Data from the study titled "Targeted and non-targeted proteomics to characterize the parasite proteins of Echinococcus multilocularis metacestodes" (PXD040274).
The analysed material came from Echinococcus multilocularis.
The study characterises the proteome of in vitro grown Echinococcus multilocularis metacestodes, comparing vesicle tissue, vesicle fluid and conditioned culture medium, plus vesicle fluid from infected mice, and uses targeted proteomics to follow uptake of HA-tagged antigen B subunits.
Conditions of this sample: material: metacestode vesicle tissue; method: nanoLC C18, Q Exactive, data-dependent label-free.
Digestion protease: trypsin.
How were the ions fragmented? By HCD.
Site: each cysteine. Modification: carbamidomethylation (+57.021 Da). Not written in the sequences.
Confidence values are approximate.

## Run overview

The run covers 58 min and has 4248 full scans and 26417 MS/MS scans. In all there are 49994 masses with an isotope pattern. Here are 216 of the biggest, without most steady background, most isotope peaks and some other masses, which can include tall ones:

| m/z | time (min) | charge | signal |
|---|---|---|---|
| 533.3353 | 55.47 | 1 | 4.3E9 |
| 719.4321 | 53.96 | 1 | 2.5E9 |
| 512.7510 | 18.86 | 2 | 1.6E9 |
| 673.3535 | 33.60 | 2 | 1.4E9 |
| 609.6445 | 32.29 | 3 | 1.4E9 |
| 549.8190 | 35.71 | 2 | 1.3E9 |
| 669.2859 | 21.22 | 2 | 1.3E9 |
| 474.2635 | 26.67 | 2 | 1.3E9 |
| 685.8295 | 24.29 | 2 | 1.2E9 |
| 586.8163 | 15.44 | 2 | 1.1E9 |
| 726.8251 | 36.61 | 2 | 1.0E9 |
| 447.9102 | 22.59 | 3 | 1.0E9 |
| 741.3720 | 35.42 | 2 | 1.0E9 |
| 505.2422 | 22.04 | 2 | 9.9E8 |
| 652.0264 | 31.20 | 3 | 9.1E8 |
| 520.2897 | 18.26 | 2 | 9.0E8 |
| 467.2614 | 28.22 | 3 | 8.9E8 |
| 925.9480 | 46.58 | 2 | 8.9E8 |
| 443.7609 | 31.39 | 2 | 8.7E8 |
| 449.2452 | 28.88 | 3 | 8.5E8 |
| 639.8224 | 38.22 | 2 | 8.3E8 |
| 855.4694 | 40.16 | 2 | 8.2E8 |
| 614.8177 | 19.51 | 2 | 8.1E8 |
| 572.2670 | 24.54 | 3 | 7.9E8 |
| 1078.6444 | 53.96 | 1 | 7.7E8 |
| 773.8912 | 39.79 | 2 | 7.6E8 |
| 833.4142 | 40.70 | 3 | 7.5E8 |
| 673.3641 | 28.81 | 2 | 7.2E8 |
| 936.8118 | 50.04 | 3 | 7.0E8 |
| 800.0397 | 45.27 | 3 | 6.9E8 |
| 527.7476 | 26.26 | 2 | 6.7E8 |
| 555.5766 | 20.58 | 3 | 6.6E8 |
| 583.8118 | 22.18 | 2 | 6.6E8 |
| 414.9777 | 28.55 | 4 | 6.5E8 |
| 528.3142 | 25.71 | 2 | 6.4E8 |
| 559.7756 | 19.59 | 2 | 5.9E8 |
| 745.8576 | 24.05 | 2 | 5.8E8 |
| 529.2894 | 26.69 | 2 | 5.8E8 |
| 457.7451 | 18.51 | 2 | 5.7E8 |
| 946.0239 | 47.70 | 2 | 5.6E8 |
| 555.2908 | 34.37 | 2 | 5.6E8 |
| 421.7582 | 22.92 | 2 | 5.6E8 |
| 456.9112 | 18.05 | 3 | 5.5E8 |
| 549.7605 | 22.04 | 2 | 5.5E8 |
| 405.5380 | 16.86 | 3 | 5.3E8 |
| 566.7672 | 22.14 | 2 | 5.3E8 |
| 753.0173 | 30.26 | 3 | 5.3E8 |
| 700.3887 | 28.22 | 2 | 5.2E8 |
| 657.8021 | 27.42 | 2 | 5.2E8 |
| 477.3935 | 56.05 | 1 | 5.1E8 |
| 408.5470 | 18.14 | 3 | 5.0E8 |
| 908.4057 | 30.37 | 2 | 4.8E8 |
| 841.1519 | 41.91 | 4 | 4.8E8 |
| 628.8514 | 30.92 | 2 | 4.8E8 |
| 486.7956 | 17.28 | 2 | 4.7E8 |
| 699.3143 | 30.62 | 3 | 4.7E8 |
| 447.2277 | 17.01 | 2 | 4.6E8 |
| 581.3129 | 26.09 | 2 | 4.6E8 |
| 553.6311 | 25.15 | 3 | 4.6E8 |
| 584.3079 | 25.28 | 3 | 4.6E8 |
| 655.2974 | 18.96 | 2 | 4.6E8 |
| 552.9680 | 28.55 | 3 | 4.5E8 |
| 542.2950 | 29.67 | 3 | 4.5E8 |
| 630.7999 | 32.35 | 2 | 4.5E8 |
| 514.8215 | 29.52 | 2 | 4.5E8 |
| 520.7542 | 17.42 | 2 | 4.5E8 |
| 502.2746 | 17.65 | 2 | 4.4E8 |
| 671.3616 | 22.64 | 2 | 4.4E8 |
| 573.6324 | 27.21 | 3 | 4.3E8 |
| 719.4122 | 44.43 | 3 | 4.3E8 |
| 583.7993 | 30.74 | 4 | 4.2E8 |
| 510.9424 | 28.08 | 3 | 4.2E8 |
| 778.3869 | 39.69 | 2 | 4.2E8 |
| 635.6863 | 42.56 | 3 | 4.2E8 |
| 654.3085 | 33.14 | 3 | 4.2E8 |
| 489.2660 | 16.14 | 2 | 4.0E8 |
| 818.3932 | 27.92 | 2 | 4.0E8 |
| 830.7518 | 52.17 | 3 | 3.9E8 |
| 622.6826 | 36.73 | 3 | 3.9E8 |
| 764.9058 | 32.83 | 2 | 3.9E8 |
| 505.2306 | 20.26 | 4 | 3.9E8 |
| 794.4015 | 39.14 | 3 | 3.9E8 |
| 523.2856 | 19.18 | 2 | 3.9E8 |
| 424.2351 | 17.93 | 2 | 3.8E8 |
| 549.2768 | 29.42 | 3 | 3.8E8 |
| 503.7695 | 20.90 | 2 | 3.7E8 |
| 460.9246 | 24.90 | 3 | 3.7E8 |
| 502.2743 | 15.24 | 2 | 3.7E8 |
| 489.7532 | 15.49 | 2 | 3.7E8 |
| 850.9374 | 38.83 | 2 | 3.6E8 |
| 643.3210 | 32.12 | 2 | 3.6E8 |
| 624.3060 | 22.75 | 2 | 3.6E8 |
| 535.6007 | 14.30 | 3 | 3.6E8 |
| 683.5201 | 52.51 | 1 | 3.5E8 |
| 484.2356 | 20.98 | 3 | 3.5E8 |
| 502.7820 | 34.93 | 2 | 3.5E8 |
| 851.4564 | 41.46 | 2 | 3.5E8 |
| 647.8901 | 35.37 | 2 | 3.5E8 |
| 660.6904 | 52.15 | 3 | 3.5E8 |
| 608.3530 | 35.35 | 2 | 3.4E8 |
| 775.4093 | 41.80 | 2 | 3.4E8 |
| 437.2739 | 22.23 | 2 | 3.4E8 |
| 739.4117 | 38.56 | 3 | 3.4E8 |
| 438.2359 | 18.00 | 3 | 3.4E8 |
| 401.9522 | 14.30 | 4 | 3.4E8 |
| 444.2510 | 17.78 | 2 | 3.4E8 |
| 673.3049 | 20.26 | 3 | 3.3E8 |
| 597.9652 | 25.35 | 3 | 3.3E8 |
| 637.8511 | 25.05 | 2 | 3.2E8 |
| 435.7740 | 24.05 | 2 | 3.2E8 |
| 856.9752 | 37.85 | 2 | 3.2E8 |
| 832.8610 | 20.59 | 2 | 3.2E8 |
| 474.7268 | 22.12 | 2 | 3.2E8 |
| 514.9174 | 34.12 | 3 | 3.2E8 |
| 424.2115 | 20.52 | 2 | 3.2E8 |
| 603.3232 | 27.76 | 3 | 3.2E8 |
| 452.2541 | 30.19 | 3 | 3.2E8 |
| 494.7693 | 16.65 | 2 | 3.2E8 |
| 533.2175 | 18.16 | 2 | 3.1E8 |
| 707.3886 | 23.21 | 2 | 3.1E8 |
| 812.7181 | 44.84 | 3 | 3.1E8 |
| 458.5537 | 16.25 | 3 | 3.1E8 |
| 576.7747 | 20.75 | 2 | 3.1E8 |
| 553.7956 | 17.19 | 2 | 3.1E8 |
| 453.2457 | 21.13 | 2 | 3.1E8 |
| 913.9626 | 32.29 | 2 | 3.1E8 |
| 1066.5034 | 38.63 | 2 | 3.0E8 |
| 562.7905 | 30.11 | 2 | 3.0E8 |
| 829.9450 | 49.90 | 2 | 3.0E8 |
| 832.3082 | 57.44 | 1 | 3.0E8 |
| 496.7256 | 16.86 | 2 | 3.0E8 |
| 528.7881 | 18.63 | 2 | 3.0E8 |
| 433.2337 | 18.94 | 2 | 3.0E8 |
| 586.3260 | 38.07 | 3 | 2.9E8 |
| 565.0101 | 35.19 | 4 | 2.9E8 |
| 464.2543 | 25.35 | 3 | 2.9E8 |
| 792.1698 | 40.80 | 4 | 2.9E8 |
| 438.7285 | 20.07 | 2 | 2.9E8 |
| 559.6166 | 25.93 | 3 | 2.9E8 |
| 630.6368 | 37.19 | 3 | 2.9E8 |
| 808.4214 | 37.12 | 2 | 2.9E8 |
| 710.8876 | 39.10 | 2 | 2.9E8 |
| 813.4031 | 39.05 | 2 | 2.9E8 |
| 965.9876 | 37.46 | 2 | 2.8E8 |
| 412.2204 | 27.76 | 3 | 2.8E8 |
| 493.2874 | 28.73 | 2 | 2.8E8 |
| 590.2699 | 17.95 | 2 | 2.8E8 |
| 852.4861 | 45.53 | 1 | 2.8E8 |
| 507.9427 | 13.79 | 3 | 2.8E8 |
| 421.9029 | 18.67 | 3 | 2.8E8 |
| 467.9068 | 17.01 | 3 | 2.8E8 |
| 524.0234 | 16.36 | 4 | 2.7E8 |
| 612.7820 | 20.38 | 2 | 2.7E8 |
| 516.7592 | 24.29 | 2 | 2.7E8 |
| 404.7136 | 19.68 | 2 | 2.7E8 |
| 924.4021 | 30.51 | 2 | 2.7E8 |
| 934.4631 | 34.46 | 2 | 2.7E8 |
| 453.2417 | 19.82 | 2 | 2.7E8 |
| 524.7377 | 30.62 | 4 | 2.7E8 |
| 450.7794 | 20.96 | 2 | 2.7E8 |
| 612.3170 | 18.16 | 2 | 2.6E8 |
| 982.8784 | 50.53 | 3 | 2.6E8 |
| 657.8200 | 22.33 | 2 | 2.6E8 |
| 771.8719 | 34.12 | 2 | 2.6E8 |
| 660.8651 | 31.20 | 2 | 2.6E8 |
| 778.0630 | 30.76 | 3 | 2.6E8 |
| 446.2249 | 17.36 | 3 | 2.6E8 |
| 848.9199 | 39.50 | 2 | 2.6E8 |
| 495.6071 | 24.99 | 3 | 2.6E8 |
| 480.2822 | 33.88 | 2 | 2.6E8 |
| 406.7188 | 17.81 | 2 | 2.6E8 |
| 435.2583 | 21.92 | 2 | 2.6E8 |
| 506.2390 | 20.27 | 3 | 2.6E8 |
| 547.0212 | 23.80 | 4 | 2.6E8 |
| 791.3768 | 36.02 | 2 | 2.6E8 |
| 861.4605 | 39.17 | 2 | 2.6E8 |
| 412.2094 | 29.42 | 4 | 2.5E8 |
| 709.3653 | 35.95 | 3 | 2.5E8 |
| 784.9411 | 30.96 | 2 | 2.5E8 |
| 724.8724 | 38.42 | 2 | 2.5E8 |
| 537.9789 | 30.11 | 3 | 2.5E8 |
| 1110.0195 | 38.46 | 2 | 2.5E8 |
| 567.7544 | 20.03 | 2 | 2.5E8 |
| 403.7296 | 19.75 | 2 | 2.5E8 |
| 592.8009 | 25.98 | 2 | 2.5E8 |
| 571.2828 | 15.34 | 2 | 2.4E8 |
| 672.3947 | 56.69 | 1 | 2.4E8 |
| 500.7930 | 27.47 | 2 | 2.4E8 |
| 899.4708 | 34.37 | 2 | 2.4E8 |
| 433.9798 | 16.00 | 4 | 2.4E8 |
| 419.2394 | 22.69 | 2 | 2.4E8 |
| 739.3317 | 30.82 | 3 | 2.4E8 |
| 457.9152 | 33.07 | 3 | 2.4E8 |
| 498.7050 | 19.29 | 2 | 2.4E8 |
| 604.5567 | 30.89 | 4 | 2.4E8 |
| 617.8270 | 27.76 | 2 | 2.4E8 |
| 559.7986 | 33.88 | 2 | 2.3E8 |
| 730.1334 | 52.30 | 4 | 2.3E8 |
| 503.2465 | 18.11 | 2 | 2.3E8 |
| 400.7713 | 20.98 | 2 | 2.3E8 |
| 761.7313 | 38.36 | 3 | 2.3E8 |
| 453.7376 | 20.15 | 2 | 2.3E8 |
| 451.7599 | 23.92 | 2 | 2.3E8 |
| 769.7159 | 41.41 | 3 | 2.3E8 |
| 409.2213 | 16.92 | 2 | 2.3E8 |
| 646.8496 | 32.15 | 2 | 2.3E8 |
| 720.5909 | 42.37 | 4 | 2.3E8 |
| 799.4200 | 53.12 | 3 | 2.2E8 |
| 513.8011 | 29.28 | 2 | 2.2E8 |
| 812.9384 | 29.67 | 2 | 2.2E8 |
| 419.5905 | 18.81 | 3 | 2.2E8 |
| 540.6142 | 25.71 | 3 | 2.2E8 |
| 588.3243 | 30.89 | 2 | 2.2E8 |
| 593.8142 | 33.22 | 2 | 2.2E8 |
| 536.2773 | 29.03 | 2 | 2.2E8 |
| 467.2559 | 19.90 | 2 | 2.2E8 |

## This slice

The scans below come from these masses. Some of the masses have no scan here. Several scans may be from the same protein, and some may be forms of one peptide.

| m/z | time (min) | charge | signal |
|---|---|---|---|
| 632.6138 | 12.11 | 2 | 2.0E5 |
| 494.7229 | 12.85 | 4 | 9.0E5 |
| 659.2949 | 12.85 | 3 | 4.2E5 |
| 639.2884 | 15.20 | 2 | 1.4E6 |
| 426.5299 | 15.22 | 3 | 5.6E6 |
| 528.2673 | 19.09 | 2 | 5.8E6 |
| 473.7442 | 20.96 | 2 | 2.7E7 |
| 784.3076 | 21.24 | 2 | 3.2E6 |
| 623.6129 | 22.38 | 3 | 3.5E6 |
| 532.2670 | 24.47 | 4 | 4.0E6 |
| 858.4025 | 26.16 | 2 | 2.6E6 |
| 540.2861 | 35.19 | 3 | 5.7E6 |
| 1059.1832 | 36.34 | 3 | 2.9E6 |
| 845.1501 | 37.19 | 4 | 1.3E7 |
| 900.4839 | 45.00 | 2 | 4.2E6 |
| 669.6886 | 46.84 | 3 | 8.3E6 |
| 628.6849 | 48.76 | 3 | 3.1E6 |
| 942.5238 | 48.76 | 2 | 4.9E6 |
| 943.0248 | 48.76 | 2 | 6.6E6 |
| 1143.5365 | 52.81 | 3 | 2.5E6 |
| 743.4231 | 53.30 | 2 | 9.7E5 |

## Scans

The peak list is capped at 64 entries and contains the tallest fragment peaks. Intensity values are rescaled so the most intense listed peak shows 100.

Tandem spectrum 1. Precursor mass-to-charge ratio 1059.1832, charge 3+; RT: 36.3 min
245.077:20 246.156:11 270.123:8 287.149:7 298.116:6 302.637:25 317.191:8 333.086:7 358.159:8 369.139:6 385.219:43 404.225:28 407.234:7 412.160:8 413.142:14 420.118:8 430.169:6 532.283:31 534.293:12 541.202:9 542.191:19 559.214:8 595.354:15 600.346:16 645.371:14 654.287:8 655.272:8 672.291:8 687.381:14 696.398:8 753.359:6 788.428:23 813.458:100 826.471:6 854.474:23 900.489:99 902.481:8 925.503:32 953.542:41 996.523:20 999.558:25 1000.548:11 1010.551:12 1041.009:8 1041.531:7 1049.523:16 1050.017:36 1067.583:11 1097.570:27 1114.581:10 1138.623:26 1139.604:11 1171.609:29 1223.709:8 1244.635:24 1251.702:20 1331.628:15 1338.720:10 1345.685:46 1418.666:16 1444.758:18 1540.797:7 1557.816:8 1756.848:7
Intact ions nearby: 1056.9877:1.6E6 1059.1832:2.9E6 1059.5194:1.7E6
Sequence: RLDPITSAVGGALSSDSESCGDVSPALQSAAR selected as M+1 (secure, 99%)
Assignments:
m/z 246.156: y2
m/z 317.191: y3
m/z 333.086: internal-CGD
m/z 385.219: b3
m/z 404.225: y4
m/z 407.234: y8^2
m/z 420.118: internal-SCGD
m/z 532.283: y5
m/z 534.293: b11^2
m/z 595.354: b5
m/z 645.371: y6
m/z 696.398: b6
m/z 813.458: y8
m/z 854.474: b8
m/z 900.489: y9
m/z 953.542: b9
m/z 999.558: y10
m/z 1010.551: b10
m/z 1067.583: b11
m/z 1097.570: y11-NH3
m/z 1114.581: y11
m/z 1138.623: b12
m/z 1171.609: y12
m/z 1223.709: a13
m/z 1251.702: b13
m/z 1331.628: y13
m/z 1338.720: b14
m/z 1418.666: y14
m/z 1540.797: b16
m/z 1756.848: b18

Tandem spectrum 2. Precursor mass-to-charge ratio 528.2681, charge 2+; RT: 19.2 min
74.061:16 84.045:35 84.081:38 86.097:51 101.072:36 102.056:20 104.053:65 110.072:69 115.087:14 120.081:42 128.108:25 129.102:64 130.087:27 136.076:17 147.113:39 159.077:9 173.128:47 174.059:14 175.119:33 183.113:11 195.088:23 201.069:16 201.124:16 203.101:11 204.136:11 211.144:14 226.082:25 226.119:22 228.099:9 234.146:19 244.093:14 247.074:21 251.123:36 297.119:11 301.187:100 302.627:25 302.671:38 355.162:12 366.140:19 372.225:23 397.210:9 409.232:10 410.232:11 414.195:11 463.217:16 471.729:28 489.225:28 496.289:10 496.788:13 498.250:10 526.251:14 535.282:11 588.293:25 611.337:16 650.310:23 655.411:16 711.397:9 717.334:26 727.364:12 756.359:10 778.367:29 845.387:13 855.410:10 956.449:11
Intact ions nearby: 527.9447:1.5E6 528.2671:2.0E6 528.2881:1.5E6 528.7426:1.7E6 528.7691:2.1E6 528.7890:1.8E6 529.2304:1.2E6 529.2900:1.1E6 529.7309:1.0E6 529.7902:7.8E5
Sequence: VTEDLTYSK (secure, 99%)
Assignments:
m/z 74.061: T immonium
m/z 84.045: E-H2O immonium
m/z 84.081: K-NH3 immonium
m/z 86.097: L/I immonium
m/z 102.056: E immonium
m/z 129.102: y1-H2O
m/z 130.087: y1-NH3
m/z 136.076: Y immonium
m/z 147.113: y1
m/z 173.128: a2
m/z 183.113: b2-H2O
m/z 201.124: b2
m/z 234.146: y2
m/z 397.210: y3
m/z 498.250: y4
m/z 611.337: y5
m/z 855.410: y7
m/z 956.449: y8

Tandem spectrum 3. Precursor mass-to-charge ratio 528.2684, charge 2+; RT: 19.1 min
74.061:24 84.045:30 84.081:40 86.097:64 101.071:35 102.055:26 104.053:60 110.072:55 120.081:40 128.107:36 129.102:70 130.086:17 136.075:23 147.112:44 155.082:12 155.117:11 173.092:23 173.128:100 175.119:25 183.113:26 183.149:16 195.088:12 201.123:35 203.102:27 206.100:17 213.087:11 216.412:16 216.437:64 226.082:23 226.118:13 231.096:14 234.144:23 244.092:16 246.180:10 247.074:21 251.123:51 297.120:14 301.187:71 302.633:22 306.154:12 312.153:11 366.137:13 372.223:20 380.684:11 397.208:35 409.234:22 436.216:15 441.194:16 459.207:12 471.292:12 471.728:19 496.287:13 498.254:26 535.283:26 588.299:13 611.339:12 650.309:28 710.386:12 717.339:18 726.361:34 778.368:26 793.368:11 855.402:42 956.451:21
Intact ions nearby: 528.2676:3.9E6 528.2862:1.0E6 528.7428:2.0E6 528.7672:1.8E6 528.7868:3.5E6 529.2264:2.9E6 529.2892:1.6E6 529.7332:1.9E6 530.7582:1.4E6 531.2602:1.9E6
Same precursor as scan 2 and at about the same time. Shared peaks include scan 2's b2, y1, y2, y3, y4, y5, y7 and y8.
Sequence: VTEDLTYSK (secure, 99%)
Assignments:
m/z 74.061: T immonium
m/z 84.045: E-H2O immonium
m/z 84.081: K-NH3 immonium
m/z 86.097: L/I immonium
m/z 102.055: E immonium
m/z 129.102: y1-H2O
m/z 130.086: y1-NH3
m/z 136.075: Y immonium
m/z 147.112: y1
m/z 173.128: a2
m/z 183.113: b2-H2O
m/z 201.123: b2
m/z 234.144: y2
m/z 312.153: b3-H2O
m/z 397.208: y3
m/z 459.207: internal-TEDL
m/z 498.254: y4
m/z 611.339: y5
m/z 726.361: y6
m/z 855.402: y7
m/z 956.451: y8

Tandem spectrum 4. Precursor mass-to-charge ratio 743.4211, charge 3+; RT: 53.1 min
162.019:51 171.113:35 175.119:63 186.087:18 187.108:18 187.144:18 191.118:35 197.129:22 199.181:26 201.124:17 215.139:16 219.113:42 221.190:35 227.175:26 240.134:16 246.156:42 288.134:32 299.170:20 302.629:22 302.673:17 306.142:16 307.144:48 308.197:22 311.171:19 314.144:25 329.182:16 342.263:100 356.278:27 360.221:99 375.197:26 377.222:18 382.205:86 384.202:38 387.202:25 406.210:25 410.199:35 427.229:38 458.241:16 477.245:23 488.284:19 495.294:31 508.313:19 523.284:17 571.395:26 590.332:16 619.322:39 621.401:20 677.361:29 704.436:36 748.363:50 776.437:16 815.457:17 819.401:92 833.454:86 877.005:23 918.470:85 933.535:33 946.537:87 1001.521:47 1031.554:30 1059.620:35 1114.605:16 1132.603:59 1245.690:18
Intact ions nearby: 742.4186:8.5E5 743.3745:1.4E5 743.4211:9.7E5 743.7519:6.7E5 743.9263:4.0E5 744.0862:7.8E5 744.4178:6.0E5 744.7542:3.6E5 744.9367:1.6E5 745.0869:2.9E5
Sequence: FASVAPPISLITIVAEMLEAR (probable, 90%)
Assignments:
m/z 175.119: y1
m/z 191.118: a2
m/z 219.113: b2
m/z 246.156: y2
m/z 288.134: b3-H2O
m/z 306.142: b3
m/z 308.197: internal-PPI
m/z 329.182: internal-ASVA
m/z 375.197: y3
m/z 387.202: b4-H2O
m/z 410.199: y7^2
m/z 458.241: b5-H2O
m/z 488.284: y4
m/z 508.313: internal-PPISL
m/z 619.322: y5
m/z 748.363: y6
m/z 819.401: y7
m/z 877.005: y16^2
m/z 918.470: y8
m/z 1031.554: y9
m/z 1132.603: y10
m/z 1245.690: y11
Likely co-fragmented peptide: LGANAILGVSLAVCK, 2+, precursor 743.42. Ions: b2 171.113, y2 307.144, y3 406.210, b5 427.229, y4 477.245, y5 590.332, y6 677.361, y7 776.437, y8 833.454, y9 946.537, y10 1059.620

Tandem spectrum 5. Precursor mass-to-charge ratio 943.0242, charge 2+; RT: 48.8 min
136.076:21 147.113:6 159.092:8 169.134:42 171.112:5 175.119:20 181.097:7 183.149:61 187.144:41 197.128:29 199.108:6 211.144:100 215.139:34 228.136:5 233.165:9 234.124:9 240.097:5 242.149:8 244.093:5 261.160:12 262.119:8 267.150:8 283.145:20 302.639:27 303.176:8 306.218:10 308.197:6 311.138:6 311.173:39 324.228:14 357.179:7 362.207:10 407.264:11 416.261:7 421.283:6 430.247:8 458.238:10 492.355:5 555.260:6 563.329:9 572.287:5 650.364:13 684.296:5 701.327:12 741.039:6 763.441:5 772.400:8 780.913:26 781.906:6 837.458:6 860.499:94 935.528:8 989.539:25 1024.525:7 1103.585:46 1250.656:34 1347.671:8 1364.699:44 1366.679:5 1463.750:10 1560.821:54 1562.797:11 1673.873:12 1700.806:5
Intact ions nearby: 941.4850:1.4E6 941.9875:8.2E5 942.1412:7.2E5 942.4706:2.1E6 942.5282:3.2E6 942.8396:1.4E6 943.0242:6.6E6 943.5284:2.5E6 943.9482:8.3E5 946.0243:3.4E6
Sequence: IPLPVNFNEPLSFLQR selected as M+1 (secure, 99%)
Assignments:
m/z 169.134: internal-PV-CO
m/z 175.119: y1
m/z 183.149: a2
m/z 197.128: internal-PV
m/z 211.144: b2
m/z 233.165: internal-FL-CO
m/z 234.124: internal-NF-CO
m/z 242.149: internal-LQ
m/z 244.093: internal-NE
m/z 261.160: internal-FL
m/z 262.119: internal-NF
m/z 303.176: y2
m/z 306.218: b3-H2O
m/z 308.197: internal-PLP
m/z 311.173: internal-PVN
m/z 324.228: b3
m/z 407.264: internal-PLPV
m/z 416.261: y3
m/z 421.283: b4
m/z 458.238: internal-PVNF
m/z 563.329: y4
m/z 572.287: internal-PVNFN
m/z 650.364: y5
m/z 701.327: internal-PVNFNE
m/z 763.441: y6
m/z 772.400: y13-NH3^2
m/z 780.913: y13^2
m/z 837.458: y14^2
m/z 860.499: y7
m/z 989.539: y8
m/z 1103.585: y9
m/z 1250.656: y10
m/z 1347.671: y11-NH3
m/z 1364.699: y11
m/z 1463.750: y12
m/z 1560.821: y13

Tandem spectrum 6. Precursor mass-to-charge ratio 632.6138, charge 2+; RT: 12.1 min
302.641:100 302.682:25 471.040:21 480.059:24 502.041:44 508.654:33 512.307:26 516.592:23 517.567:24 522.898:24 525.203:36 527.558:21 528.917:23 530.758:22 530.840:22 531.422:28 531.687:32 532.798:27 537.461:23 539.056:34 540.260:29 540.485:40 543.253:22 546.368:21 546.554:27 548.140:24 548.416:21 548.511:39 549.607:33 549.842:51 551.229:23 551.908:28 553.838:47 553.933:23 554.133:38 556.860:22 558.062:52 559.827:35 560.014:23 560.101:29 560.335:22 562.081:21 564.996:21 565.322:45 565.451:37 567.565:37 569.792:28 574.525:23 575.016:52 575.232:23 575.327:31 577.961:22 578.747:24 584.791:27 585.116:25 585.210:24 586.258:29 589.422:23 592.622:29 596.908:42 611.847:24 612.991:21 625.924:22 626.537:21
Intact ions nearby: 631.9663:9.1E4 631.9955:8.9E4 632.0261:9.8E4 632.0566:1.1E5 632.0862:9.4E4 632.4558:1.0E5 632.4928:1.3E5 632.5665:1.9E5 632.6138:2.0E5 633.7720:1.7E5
Sequence: unknown

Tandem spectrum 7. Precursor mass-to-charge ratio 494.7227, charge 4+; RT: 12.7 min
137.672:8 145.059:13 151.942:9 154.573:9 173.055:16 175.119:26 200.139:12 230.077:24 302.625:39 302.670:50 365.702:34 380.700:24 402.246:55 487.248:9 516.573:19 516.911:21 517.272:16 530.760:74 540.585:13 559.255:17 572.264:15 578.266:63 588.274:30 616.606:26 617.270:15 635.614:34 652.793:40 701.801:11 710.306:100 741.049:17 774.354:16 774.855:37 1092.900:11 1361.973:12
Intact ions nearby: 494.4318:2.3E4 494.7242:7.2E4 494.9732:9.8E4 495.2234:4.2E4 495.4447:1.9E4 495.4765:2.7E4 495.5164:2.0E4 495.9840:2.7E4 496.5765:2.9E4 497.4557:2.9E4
Sequence: AGDGGAKDEDSNEGRDGVAR (secure, 99%)
Assignments:
m/z 145.059: internal-GD-CO
m/z 173.055: internal-GD
m/z 175.119: y1
m/z 200.139: internal-AK
m/z 230.077: internal-GDG
m/z 365.702: y7^2
m/z 402.246: y4
m/z 487.248: y9^2
m/z 516.573: y14^3
m/z 516.911: y14^3 isotope
m/z 517.272: y5
m/z 530.760: y10^2
m/z 559.255: y16^3
m/z 578.266: y17^3
m/z 588.274: y11^2
m/z 616.606: y18^3
m/z 635.614: y19^3
m/z 652.793: y12^2
m/z 701.801: y13-NH3^2
m/z 710.306: y13^2
m/z 774.354: y14^2

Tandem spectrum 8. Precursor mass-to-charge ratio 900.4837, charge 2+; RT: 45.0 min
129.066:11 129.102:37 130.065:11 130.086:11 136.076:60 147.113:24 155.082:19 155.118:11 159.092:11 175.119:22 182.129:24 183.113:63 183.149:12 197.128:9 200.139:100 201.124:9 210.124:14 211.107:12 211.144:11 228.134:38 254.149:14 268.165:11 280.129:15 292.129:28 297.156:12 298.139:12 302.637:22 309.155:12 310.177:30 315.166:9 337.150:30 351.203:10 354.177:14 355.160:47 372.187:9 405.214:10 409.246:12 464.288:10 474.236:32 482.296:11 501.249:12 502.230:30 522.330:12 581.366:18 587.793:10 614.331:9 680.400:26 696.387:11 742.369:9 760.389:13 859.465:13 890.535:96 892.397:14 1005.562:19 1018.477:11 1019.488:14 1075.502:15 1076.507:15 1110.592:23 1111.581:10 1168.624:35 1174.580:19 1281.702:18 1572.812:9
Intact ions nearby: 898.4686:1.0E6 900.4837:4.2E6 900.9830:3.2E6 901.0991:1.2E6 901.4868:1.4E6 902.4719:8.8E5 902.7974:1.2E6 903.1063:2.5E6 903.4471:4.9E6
Sequence: QVSGFIYDPLGTLVYK (secure, 99%)
Assignments:
m/z 129.102: y1-H2O
m/z 130.086: y1-NH3
m/z 136.076: Y immonium
m/z 147.113: y1
m/z 183.149: internal-PL-CO
m/z 200.139: a2
m/z 210.124: b2-H2O
m/z 211.107: b2-NH3
m/z 211.144: internal-PL
m/z 228.134: b2
m/z 268.165: internal-PLG
m/z 292.129: internal-SGF
m/z 297.156: b3-H2O
m/z 298.139: b3-NH3
m/z 310.177: y2
m/z 315.166: b3
m/z 354.177: b4-H2O
m/z 355.160: b4-NH3
m/z 372.187: b4
m/z 405.214: internal-SGFI
m/z 409.246: y3
m/z 482.296: internal-PLGTL
m/z 501.249: b5-H2O
m/z 502.230: b5-NH3
m/z 522.330: y4
m/z 581.366: internal-PLGTLV
m/z 614.331: b6-H2O
m/z 680.400: y6
m/z 890.535: y8
m/z 1005.562: y9
m/z 1168.624: y10
m/z 1281.702: y11
m/z 1572.812: y14

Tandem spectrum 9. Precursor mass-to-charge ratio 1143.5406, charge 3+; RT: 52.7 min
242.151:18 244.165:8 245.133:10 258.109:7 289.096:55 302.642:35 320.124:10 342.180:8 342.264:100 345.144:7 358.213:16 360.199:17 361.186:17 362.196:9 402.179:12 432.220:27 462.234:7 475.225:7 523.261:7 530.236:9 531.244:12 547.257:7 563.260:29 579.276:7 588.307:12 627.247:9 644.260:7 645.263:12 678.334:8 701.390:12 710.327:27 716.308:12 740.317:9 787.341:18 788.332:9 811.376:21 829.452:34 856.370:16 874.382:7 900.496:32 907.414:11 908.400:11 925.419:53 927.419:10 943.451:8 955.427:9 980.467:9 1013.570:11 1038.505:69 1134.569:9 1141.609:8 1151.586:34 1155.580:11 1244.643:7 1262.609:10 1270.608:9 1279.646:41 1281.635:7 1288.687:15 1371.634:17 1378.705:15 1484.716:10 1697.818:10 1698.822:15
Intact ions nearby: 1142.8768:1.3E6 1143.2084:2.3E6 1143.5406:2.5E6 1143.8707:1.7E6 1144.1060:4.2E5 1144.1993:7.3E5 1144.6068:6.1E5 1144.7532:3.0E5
Sequence: CGALQDAASVASDAANNLGDFVQILNTFMAEGR selected as M+2 (probable, 85%) / CGALQDAASVASDAANN(deam)LGDFVQILNTFMAEGR selected as M+1 (outside chance, 5%) / CGALQDAASVASDAAN(deam)NLGDFVQILNTFMAEGR selected as M+1 (outside chance, 5%)
Deamidation and a 13C precursor both add about 1 Da.
Assignments (first sequence):
m/z 242.151: internal-LQ
m/z 258.109: internal-DAA
m/z 289.096: b3
m/z 320.124: internal-GDF
m/z 361.186: y3
m/z 402.179: b4
m/z 432.220: y4
m/z 530.236: b5
m/z 531.244: b5 isotope
m/z 563.260: y5
m/z 627.247: b6-H2O
m/z 645.263: b6
m/z 710.327: y6
m/z 716.308: b7
m/z 787.341: b8
m/z 811.376: y7
m/z 856.370: b9-H2O
m/z 874.382: b9
m/z 907.414: y8-H2O
m/z 908.400: y8-NH3
m/z 925.419: y8
m/z 955.427: b10-H2O
m/z 1038.505: y9
m/z 1134.569: y10-NH3
m/z 1151.586: y10
m/z 1262.609: y11-NH3
m/z 1279.646: y11
m/z 1378.705: y12
m/z 1697.818: y15
m/z 1698.822: y15 isotope

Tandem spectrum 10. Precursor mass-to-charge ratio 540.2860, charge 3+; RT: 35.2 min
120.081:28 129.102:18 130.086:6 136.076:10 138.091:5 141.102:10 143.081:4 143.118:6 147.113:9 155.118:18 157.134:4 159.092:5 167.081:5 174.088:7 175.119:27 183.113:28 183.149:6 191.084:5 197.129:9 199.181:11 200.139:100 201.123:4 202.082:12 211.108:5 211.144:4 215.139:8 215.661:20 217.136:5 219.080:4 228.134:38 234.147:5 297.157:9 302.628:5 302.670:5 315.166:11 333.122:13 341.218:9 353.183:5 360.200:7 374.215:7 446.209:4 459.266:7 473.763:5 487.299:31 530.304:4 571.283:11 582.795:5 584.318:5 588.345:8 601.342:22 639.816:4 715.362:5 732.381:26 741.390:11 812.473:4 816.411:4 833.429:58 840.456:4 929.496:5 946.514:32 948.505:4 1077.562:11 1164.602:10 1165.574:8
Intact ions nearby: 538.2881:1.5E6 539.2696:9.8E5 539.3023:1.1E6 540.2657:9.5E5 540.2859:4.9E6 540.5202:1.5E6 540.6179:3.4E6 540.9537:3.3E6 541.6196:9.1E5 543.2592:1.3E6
Sequence: NLINSMLTMNPSKR (secure, 99%)
Assignments:
m/z 174.088: internal-NS-CO
m/z 175.119: y1
m/z 191.084: internal-SM-CO
m/z 197.129: internal-LT-H2O
m/z 200.139: a2
m/z 202.082: internal-NS
m/z 211.108: b2-NH3
m/z 215.139: internal-LT
m/z 219.080: internal-SM
m/z 228.134: b2
m/z 297.157: internal-INS-H2O
m/z 315.166: internal-INS
m/z 333.122: internal-NSM
m/z 341.218: b3
m/z 446.209: internal-INSM
m/z 473.763: y8^2
m/z 487.299: y4
m/z 582.795: y10^2
m/z 584.318: y5-NH3
m/z 601.342: y5
m/z 639.816: y11^2
m/z 715.362: y6-NH3
m/z 732.381: y6
m/z 816.411: y7-NH3
m/z 833.429: y7
m/z 929.496: y8-NH3
m/z 946.514: y8
m/z 1077.562: y9

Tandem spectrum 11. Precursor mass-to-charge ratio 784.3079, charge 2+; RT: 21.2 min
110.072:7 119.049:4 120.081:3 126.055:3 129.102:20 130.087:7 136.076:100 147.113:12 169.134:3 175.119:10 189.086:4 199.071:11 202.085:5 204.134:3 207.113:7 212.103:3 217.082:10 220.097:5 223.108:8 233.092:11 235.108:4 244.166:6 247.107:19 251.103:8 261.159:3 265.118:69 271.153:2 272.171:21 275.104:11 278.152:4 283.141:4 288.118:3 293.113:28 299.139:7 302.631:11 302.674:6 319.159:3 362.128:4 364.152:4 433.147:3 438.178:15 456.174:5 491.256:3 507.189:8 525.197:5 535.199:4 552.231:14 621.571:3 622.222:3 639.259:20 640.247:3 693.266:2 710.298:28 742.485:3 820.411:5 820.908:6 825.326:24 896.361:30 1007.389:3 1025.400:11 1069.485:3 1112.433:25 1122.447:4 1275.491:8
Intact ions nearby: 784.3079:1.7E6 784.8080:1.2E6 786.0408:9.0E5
Sequence: EYYSEADASNCMK (secure, 99%)
Assignments:
m/z 129.102: y1-H2O
m/z 130.087: y1-NH3
m/z 136.076: Y immonium
m/z 147.113: y1
m/z 189.086: internal-SE-CO
m/z 199.071: internal-SE-H2O
m/z 217.082: internal-SE
m/z 223.108: internal-YS-CO
m/z 233.092: internal-YS-H2O
m/z 251.103: internal-YS
m/z 265.118: a2
m/z 275.104: b2-H2O
m/z 278.152: y2
m/z 288.118: internal-SEA
m/z 293.113: b2
m/z 433.147: internal-ASNC
m/z 438.178: y3
m/z 456.174: b3
m/z 525.197: b4-H2O
m/z 535.199: y4-NH3
m/z 552.231: y4
m/z 639.259: y5
m/z 693.266: y6-NH3
m/z 710.298: y6
m/z 825.326: y7
m/z 896.361: y8
m/z 1007.389: y9-H2O
m/z 1025.400: y9
m/z 1112.433: y10
m/z 1275.491: y11

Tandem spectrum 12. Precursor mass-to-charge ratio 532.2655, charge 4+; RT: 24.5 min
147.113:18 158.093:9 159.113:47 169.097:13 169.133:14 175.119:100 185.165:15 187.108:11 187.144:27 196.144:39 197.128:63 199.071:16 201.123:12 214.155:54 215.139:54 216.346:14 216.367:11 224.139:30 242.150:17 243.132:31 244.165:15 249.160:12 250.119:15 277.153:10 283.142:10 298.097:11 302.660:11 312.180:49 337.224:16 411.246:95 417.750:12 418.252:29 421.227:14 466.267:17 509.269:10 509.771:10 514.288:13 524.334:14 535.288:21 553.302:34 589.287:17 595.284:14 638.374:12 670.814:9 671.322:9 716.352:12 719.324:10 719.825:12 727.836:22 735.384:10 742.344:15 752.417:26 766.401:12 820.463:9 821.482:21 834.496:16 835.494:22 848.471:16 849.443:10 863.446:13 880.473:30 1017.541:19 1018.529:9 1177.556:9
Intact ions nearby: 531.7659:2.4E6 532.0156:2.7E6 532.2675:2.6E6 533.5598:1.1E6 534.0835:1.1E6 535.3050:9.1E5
Sequence: QILESVNYCHQNNIVHR selected as M+2 (secure, 99%)
Assignments:
m/z 158.093: y1-NH3
m/z 159.113: internal-SV-CO
m/z 169.097: internal-SV-H2O
m/z 175.119: y1
m/z 187.108: internal-SV
m/z 214.155: a2
m/z 215.139: internal-LE-CO
m/z 224.139: b2-H2O
m/z 242.150: b2
m/z 243.132: internal-LE
m/z 298.097: internal-CH
m/z 312.180: y2
m/z 337.224: b3-H2O
m/z 411.246: y3
m/z 466.267: b4-H2O
m/z 509.269: y8^2
m/z 509.771: y8^2 isotope
m/z 524.334: y4
m/z 553.302: b5-H2O
m/z 589.287: y9^2
m/z 638.374: y5
m/z 670.814: y10^2
m/z 719.324: y11-NH3^2
m/z 719.825: y11-NH3^2 isotope
m/z 727.836: y11^2
m/z 735.384: y6-NH3
m/z 752.417: y6
m/z 766.401: b7-H2O
m/z 863.446: y7-NH3
m/z 880.473: y7
m/z 1017.541: y8
m/z 1177.556: y9

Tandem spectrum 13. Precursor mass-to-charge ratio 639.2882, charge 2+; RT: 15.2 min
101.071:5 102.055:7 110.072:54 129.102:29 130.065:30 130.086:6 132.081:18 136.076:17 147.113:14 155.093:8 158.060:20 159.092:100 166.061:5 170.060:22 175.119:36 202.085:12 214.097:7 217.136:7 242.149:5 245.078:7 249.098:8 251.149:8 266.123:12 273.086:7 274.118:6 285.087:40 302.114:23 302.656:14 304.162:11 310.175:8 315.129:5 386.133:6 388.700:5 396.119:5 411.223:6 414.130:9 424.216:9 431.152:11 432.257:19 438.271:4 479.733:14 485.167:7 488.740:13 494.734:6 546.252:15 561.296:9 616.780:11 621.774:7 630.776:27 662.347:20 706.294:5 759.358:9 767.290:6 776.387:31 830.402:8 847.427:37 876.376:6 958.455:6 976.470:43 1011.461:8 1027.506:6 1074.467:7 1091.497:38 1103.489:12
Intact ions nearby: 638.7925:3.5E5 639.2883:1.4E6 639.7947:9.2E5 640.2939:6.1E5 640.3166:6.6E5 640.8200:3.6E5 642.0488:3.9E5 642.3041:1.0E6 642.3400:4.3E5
Sequence: WDEANTEKER (probable, 90%)
Assignments:
m/z 102.055: E immonium
m/z 159.092: W immonium
m/z 175.119: y1
m/z 245.078: internal-DE
m/z 274.118: a2
m/z 302.114: b2
m/z 304.162: y2
m/z 315.129: internal-EAN
m/z 388.700: y6^2
m/z 424.216: y7^2
m/z 431.152: b3
m/z 432.257: y3
m/z 479.733: y8-H2O^2
m/z 488.740: y8^2
m/z 546.252: y9^2
m/z 561.296: y4
m/z 630.776: precursor-NH3^2
m/z 662.347: y5
m/z 759.358: y6-NH3
m/z 776.387: y6
m/z 830.402: y7-NH3
m/z 847.427: y7
m/z 958.455: y8-H2O
m/z 976.470: y8
m/z 1074.467: y9-NH3
m/z 1091.497: y9

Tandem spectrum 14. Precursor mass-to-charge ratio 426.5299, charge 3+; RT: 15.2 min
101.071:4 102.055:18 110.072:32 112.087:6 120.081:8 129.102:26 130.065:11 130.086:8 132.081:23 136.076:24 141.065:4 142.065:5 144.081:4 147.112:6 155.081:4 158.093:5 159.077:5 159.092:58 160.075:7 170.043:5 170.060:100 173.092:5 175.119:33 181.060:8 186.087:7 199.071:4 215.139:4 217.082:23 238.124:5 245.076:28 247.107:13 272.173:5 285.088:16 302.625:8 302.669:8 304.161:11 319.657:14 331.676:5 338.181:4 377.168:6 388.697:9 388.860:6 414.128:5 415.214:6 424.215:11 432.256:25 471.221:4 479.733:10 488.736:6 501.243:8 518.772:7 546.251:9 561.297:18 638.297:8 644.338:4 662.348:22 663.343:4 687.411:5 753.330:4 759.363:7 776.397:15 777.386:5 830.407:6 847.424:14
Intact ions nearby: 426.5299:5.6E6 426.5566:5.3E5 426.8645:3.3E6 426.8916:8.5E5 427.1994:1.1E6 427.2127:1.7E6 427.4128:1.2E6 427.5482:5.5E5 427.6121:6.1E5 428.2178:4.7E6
The same neutral mass as scan 13, in a different charge state and at about the same time. The peaks in common include that scan's y4, y5, y6, y6^2, y7, y7^2, y8^2 and y9^2.
Sequence: WDEANTEKER (secure, 99%)
Assignments:
m/z 102.055: E immonium
m/z 112.087: R-NH3 immonium
m/z 158.093: y1-NH3
m/z 159.092: W immonium
m/z 175.119: y1
m/z 304.161: y2
m/z 331.676: y5^2
m/z 388.697: y6^2
m/z 415.214: y7-H2O^2
m/z 424.215: y7^2
m/z 432.256: y3
m/z 479.733: y8-H2O^2
m/z 488.736: y8^2
m/z 546.251: y9^2
m/z 561.297: y4
m/z 644.338: y5-H2O
m/z 662.348: y5
m/z 759.363: y6-NH3
m/z 776.397: y6
m/z 830.407: y7-NH3
m/z 847.424: y7

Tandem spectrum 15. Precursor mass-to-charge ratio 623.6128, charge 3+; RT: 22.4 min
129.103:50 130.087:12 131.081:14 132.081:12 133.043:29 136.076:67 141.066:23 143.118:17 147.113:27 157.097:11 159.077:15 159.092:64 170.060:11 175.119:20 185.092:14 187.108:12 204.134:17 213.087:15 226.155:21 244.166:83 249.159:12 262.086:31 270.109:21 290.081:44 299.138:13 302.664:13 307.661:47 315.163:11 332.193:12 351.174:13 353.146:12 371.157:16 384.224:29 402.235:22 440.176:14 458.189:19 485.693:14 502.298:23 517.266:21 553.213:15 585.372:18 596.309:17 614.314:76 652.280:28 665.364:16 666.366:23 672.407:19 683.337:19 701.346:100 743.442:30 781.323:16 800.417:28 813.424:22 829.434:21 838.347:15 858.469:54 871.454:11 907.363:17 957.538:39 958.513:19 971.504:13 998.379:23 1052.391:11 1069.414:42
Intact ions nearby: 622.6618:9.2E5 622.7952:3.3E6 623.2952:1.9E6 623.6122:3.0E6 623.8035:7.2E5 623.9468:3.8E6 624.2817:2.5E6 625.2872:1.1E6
Sequence: WDNHVEGCAVSPDGTPK (secure, 99%)
Assignments:
m/z 129.103: y1-H2O
m/z 130.087: y1-NH3
m/z 131.081: internal-GT-CO
m/z 133.043: C(cam) immonium
m/z 141.066: internal-GT-H2O
m/z 147.113: y1
m/z 157.097: internal-SP-CO
m/z 159.077: internal-GT
m/z 159.092: W immonium
m/z 185.092: internal-SP
m/z 187.108: internal-VS
m/z 213.087: internal-PD
m/z 226.155: y2-H2O
m/z 244.166: y2
m/z 270.109: internal-PDG
m/z 307.661: y6^2
m/z 351.174: y7^2
m/z 371.157: internal-PDGT
m/z 384.224: y4-H2O
m/z 402.235: y4
m/z 517.266: y5
m/z 553.213: b4
m/z 596.309: y6-H2O
m/z 614.314: y6
m/z 652.280: b5
m/z 683.337: y7-H2O
m/z 701.346: y7
m/z 781.323: b6
m/z 800.417: y8
m/z 838.347: b7
m/z 871.454: y9
m/z 998.379: b8
m/z 1052.391: b9-NH3
m/z 1069.414: b9

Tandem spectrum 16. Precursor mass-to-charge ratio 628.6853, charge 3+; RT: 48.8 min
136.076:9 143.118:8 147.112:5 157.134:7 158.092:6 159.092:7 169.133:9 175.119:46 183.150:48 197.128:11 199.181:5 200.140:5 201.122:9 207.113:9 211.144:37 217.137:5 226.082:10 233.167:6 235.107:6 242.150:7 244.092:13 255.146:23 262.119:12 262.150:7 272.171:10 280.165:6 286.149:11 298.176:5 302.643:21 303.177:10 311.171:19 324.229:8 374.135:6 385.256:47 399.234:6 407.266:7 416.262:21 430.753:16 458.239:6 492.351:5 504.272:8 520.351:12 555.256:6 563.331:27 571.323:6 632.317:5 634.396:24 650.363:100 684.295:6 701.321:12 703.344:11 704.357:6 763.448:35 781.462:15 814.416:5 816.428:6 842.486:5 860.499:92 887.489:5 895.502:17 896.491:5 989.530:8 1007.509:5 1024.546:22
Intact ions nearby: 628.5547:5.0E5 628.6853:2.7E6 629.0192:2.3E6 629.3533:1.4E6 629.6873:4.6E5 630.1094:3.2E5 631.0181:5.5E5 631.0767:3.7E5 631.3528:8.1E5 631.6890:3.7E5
Sequence: IPLPVNFNEPLSFLQR (secure, 99%)
Assignments:
m/z 158.092: y1-NH3
m/z 169.133: internal-PV-CO
m/z 175.119: y1
m/z 183.150: a2
m/z 197.128: internal-PV
m/z 201.122: internal-LS
m/z 207.113: internal-SF-CO
m/z 211.144: b2
m/z 226.082: internal-NE-H2O
m/z 235.107: internal-SF
m/z 242.150: internal-LQ
m/z 244.092: internal-NE
m/z 262.119: internal-NF
m/z 280.165: internal-PLS-H2O
m/z 286.149: y2-NH3
m/z 298.176: internal-PLS
m/z 303.177: y2
m/z 311.171: internal-PVN
m/z 324.229: b3
m/z 399.234: y3-NH3
m/z 407.266: internal-PLPV
m/z 416.262: y3
m/z 430.753: y7^2
m/z 458.239: internal-PVNF
m/z 492.351: a5
m/z 520.351: b5
m/z 563.331: y4
m/z 634.396: b6
m/z 650.363: y5
m/z 701.321: internal-PVNFNE
m/z 763.448: y6
m/z 781.462: b7
m/z 842.486: y7-H2O
m/z 860.499: y7
m/z 895.502: b8
m/z 1024.546: b9

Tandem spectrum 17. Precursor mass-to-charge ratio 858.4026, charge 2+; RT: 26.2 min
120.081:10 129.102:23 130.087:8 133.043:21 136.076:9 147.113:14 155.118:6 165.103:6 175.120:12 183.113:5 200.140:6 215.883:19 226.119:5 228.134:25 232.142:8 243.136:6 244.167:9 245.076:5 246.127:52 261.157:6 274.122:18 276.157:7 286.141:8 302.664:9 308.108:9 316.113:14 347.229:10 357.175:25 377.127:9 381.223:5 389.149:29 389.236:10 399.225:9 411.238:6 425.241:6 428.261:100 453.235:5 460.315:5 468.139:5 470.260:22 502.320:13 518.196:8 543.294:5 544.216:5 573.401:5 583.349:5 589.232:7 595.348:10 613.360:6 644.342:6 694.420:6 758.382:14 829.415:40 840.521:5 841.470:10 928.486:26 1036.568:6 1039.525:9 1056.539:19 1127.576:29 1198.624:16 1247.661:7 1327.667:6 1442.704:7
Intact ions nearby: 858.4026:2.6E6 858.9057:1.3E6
Sequence: CLDEAAQVANTDPVGR (secure, 99%)
Assignments:
m/z 133.043: a1
m/z 175.120: y1
m/z 200.140: internal-QV-CO
m/z 228.134: internal-QV
m/z 232.142: y2
m/z 245.076: internal-DE
m/z 246.127: a2
m/z 274.122: b2
m/z 316.113: internal-DEA
m/z 389.149: b3
m/z 411.238: y4-NH3
m/z 428.261: y4
m/z 518.196: b4
m/z 543.294: y5
m/z 589.232: b5
m/z 644.342: y6
m/z 758.382: y7
m/z 829.415: y8
m/z 928.486: y9
m/z 1039.525: y10-NH3
m/z 1056.539: y10
m/z 1127.576: y11
m/z 1198.624: y12
m/z 1327.667: y13
m/z 1442.704: y14

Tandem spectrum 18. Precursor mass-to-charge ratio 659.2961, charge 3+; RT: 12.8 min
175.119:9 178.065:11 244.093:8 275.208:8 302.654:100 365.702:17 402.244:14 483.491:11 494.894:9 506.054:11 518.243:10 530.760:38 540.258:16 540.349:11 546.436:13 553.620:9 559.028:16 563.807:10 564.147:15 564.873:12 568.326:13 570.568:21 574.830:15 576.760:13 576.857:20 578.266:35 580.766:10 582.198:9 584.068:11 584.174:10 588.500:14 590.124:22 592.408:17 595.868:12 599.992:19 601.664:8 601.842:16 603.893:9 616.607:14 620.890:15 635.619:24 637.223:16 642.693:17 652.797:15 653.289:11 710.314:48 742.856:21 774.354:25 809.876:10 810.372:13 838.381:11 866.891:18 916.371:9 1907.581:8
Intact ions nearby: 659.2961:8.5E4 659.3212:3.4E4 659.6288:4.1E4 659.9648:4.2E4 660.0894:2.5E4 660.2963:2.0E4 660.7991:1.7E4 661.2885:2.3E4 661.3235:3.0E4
Same neutral mass as scan 7, in a different charge state and at about the same time. The peaks in common include that scan's y7^2, y10^2, y12^2, y13^2, y14^2, y17^3, y18^3 and y19^3.
Sequence: AGDGGAKDEDSNEGRDGVAR (secure, 99%)
Assignments:
m/z 175.119: y1
m/z 244.093: b3
m/z 365.702: y7^2
m/z 402.244: y4
m/z 530.760: y10^2
m/z 578.266: y17^3
m/z 616.607: y18^3
m/z 635.619: y19^3
m/z 652.797: y12^2
m/z 653.289: precursor-H2O^3
m/z 710.314: y13^2
m/z 774.354: y14^2
m/z 809.876: y15^2
m/z 810.372: y15^2 isotope
m/z 838.381: y16^2
m/z 866.891: y17^2
m/z 916.371: b10

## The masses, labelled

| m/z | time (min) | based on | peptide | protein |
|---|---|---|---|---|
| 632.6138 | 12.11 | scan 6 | unlabelled | - |
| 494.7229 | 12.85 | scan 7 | AGDGGAKDEDSNEGRDGVAR | Oxysterol binding protein 1 (A0A068Y8H0) |
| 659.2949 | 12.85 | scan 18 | AGDGGAKDEDSNEGRDGVAR | Oxysterol binding protein 1 (A0A068Y8H0) |
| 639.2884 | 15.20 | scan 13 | WDEANTEKER | Oxysterol binding protein 1 (A0A068Y8H0) |
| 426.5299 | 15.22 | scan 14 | WDEANTEKER | Oxysterol binding protein 1 (A0A068Y8H0) |
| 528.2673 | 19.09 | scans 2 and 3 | VTEDLTYSK | Oxysterol binding protein 1 (A0A068Y8H0) |
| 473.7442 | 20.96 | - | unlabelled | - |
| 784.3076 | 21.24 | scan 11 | EYYSEADASNCMK | calcium/calmodulin-dependent protein kinase (A0A068Y1E8) |
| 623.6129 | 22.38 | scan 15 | WDNHVEGCAVSPDGTPK | Oxysterol binding protein 1 (A0A068Y8H0) |
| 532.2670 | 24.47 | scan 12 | QILESVNYCHQNNIVHR selected as M+2 | calcium/calmodulin-dependent protein kinase (A0A068Y1E8) |
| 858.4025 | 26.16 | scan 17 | CLDEAAQVANTDPVGR | Oxysterol binding protein 1 (A0A068Y8H0) |
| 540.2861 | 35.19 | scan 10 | NLINSMLTMNPSKR | calcium/calmodulin-dependent protein kinase (A0A068Y1E8) |
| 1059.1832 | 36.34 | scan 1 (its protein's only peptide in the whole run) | RLDPITSAVGGALSSDSESCGDVSPALQSAAR selected as M+1 | Nuclear pore protein (A0A068Y2G4) (rests on one peptide) |
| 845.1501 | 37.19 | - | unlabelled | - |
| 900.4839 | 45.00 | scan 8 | QVSGFIYDPLGTLVYK | Oxysterol binding protein 1 (A0A068Y8H0) |
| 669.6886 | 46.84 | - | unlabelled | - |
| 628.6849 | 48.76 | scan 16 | IPLPVNFNEPLSFLQR | Oxysterol binding protein 1 (A0A068Y8H0) |
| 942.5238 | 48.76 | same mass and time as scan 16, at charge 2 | IPLPVNFNEPLSFLQR | Oxysterol binding protein 1 (A0A068Y8H0) |
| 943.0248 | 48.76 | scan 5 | IPLPVNFNEPLSFLQR selected as M+1 | Oxysterol binding protein 1 (A0A068Y8H0) |
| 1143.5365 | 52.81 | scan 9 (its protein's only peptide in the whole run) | CGALQDAASVASDAANNLGDFVQILNTFMAEGR selected as M+2 | Nuclear pore protein (A0A068Y2G4) (rests on one peptide) |
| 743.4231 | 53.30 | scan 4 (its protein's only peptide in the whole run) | FASVAPPISLITIVAEMLEAR | Nuclear pore protein (A0A068Y2G4) (rests on one peptide) |

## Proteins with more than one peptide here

- Scans 1, 4 and 9: 3 peptides of Nuclear pore protein (EmuJ_000452400, A0A068Y2G4). These scans cover residues 391-423, 682-702 and 768-799 of its 944 residues.
- Scans 2, 3, 5, 7, 8, 13, 14, 15, 16, 17 and 18: 7 peptides of Oxysterol binding protein 1 (EmuJ_000869500, A0A068Y8H0). These scans cover residues 501-520, 562-602, 756-771, 776-792 and 847-856 of its 926 residues.
- Scans 10, 11 and 12: 3 peptides of calcium/calmodulin-dependent protein kinase (A0A068Y1E8). These scans cover residues 105-134 and 246-259 of its 549 residues.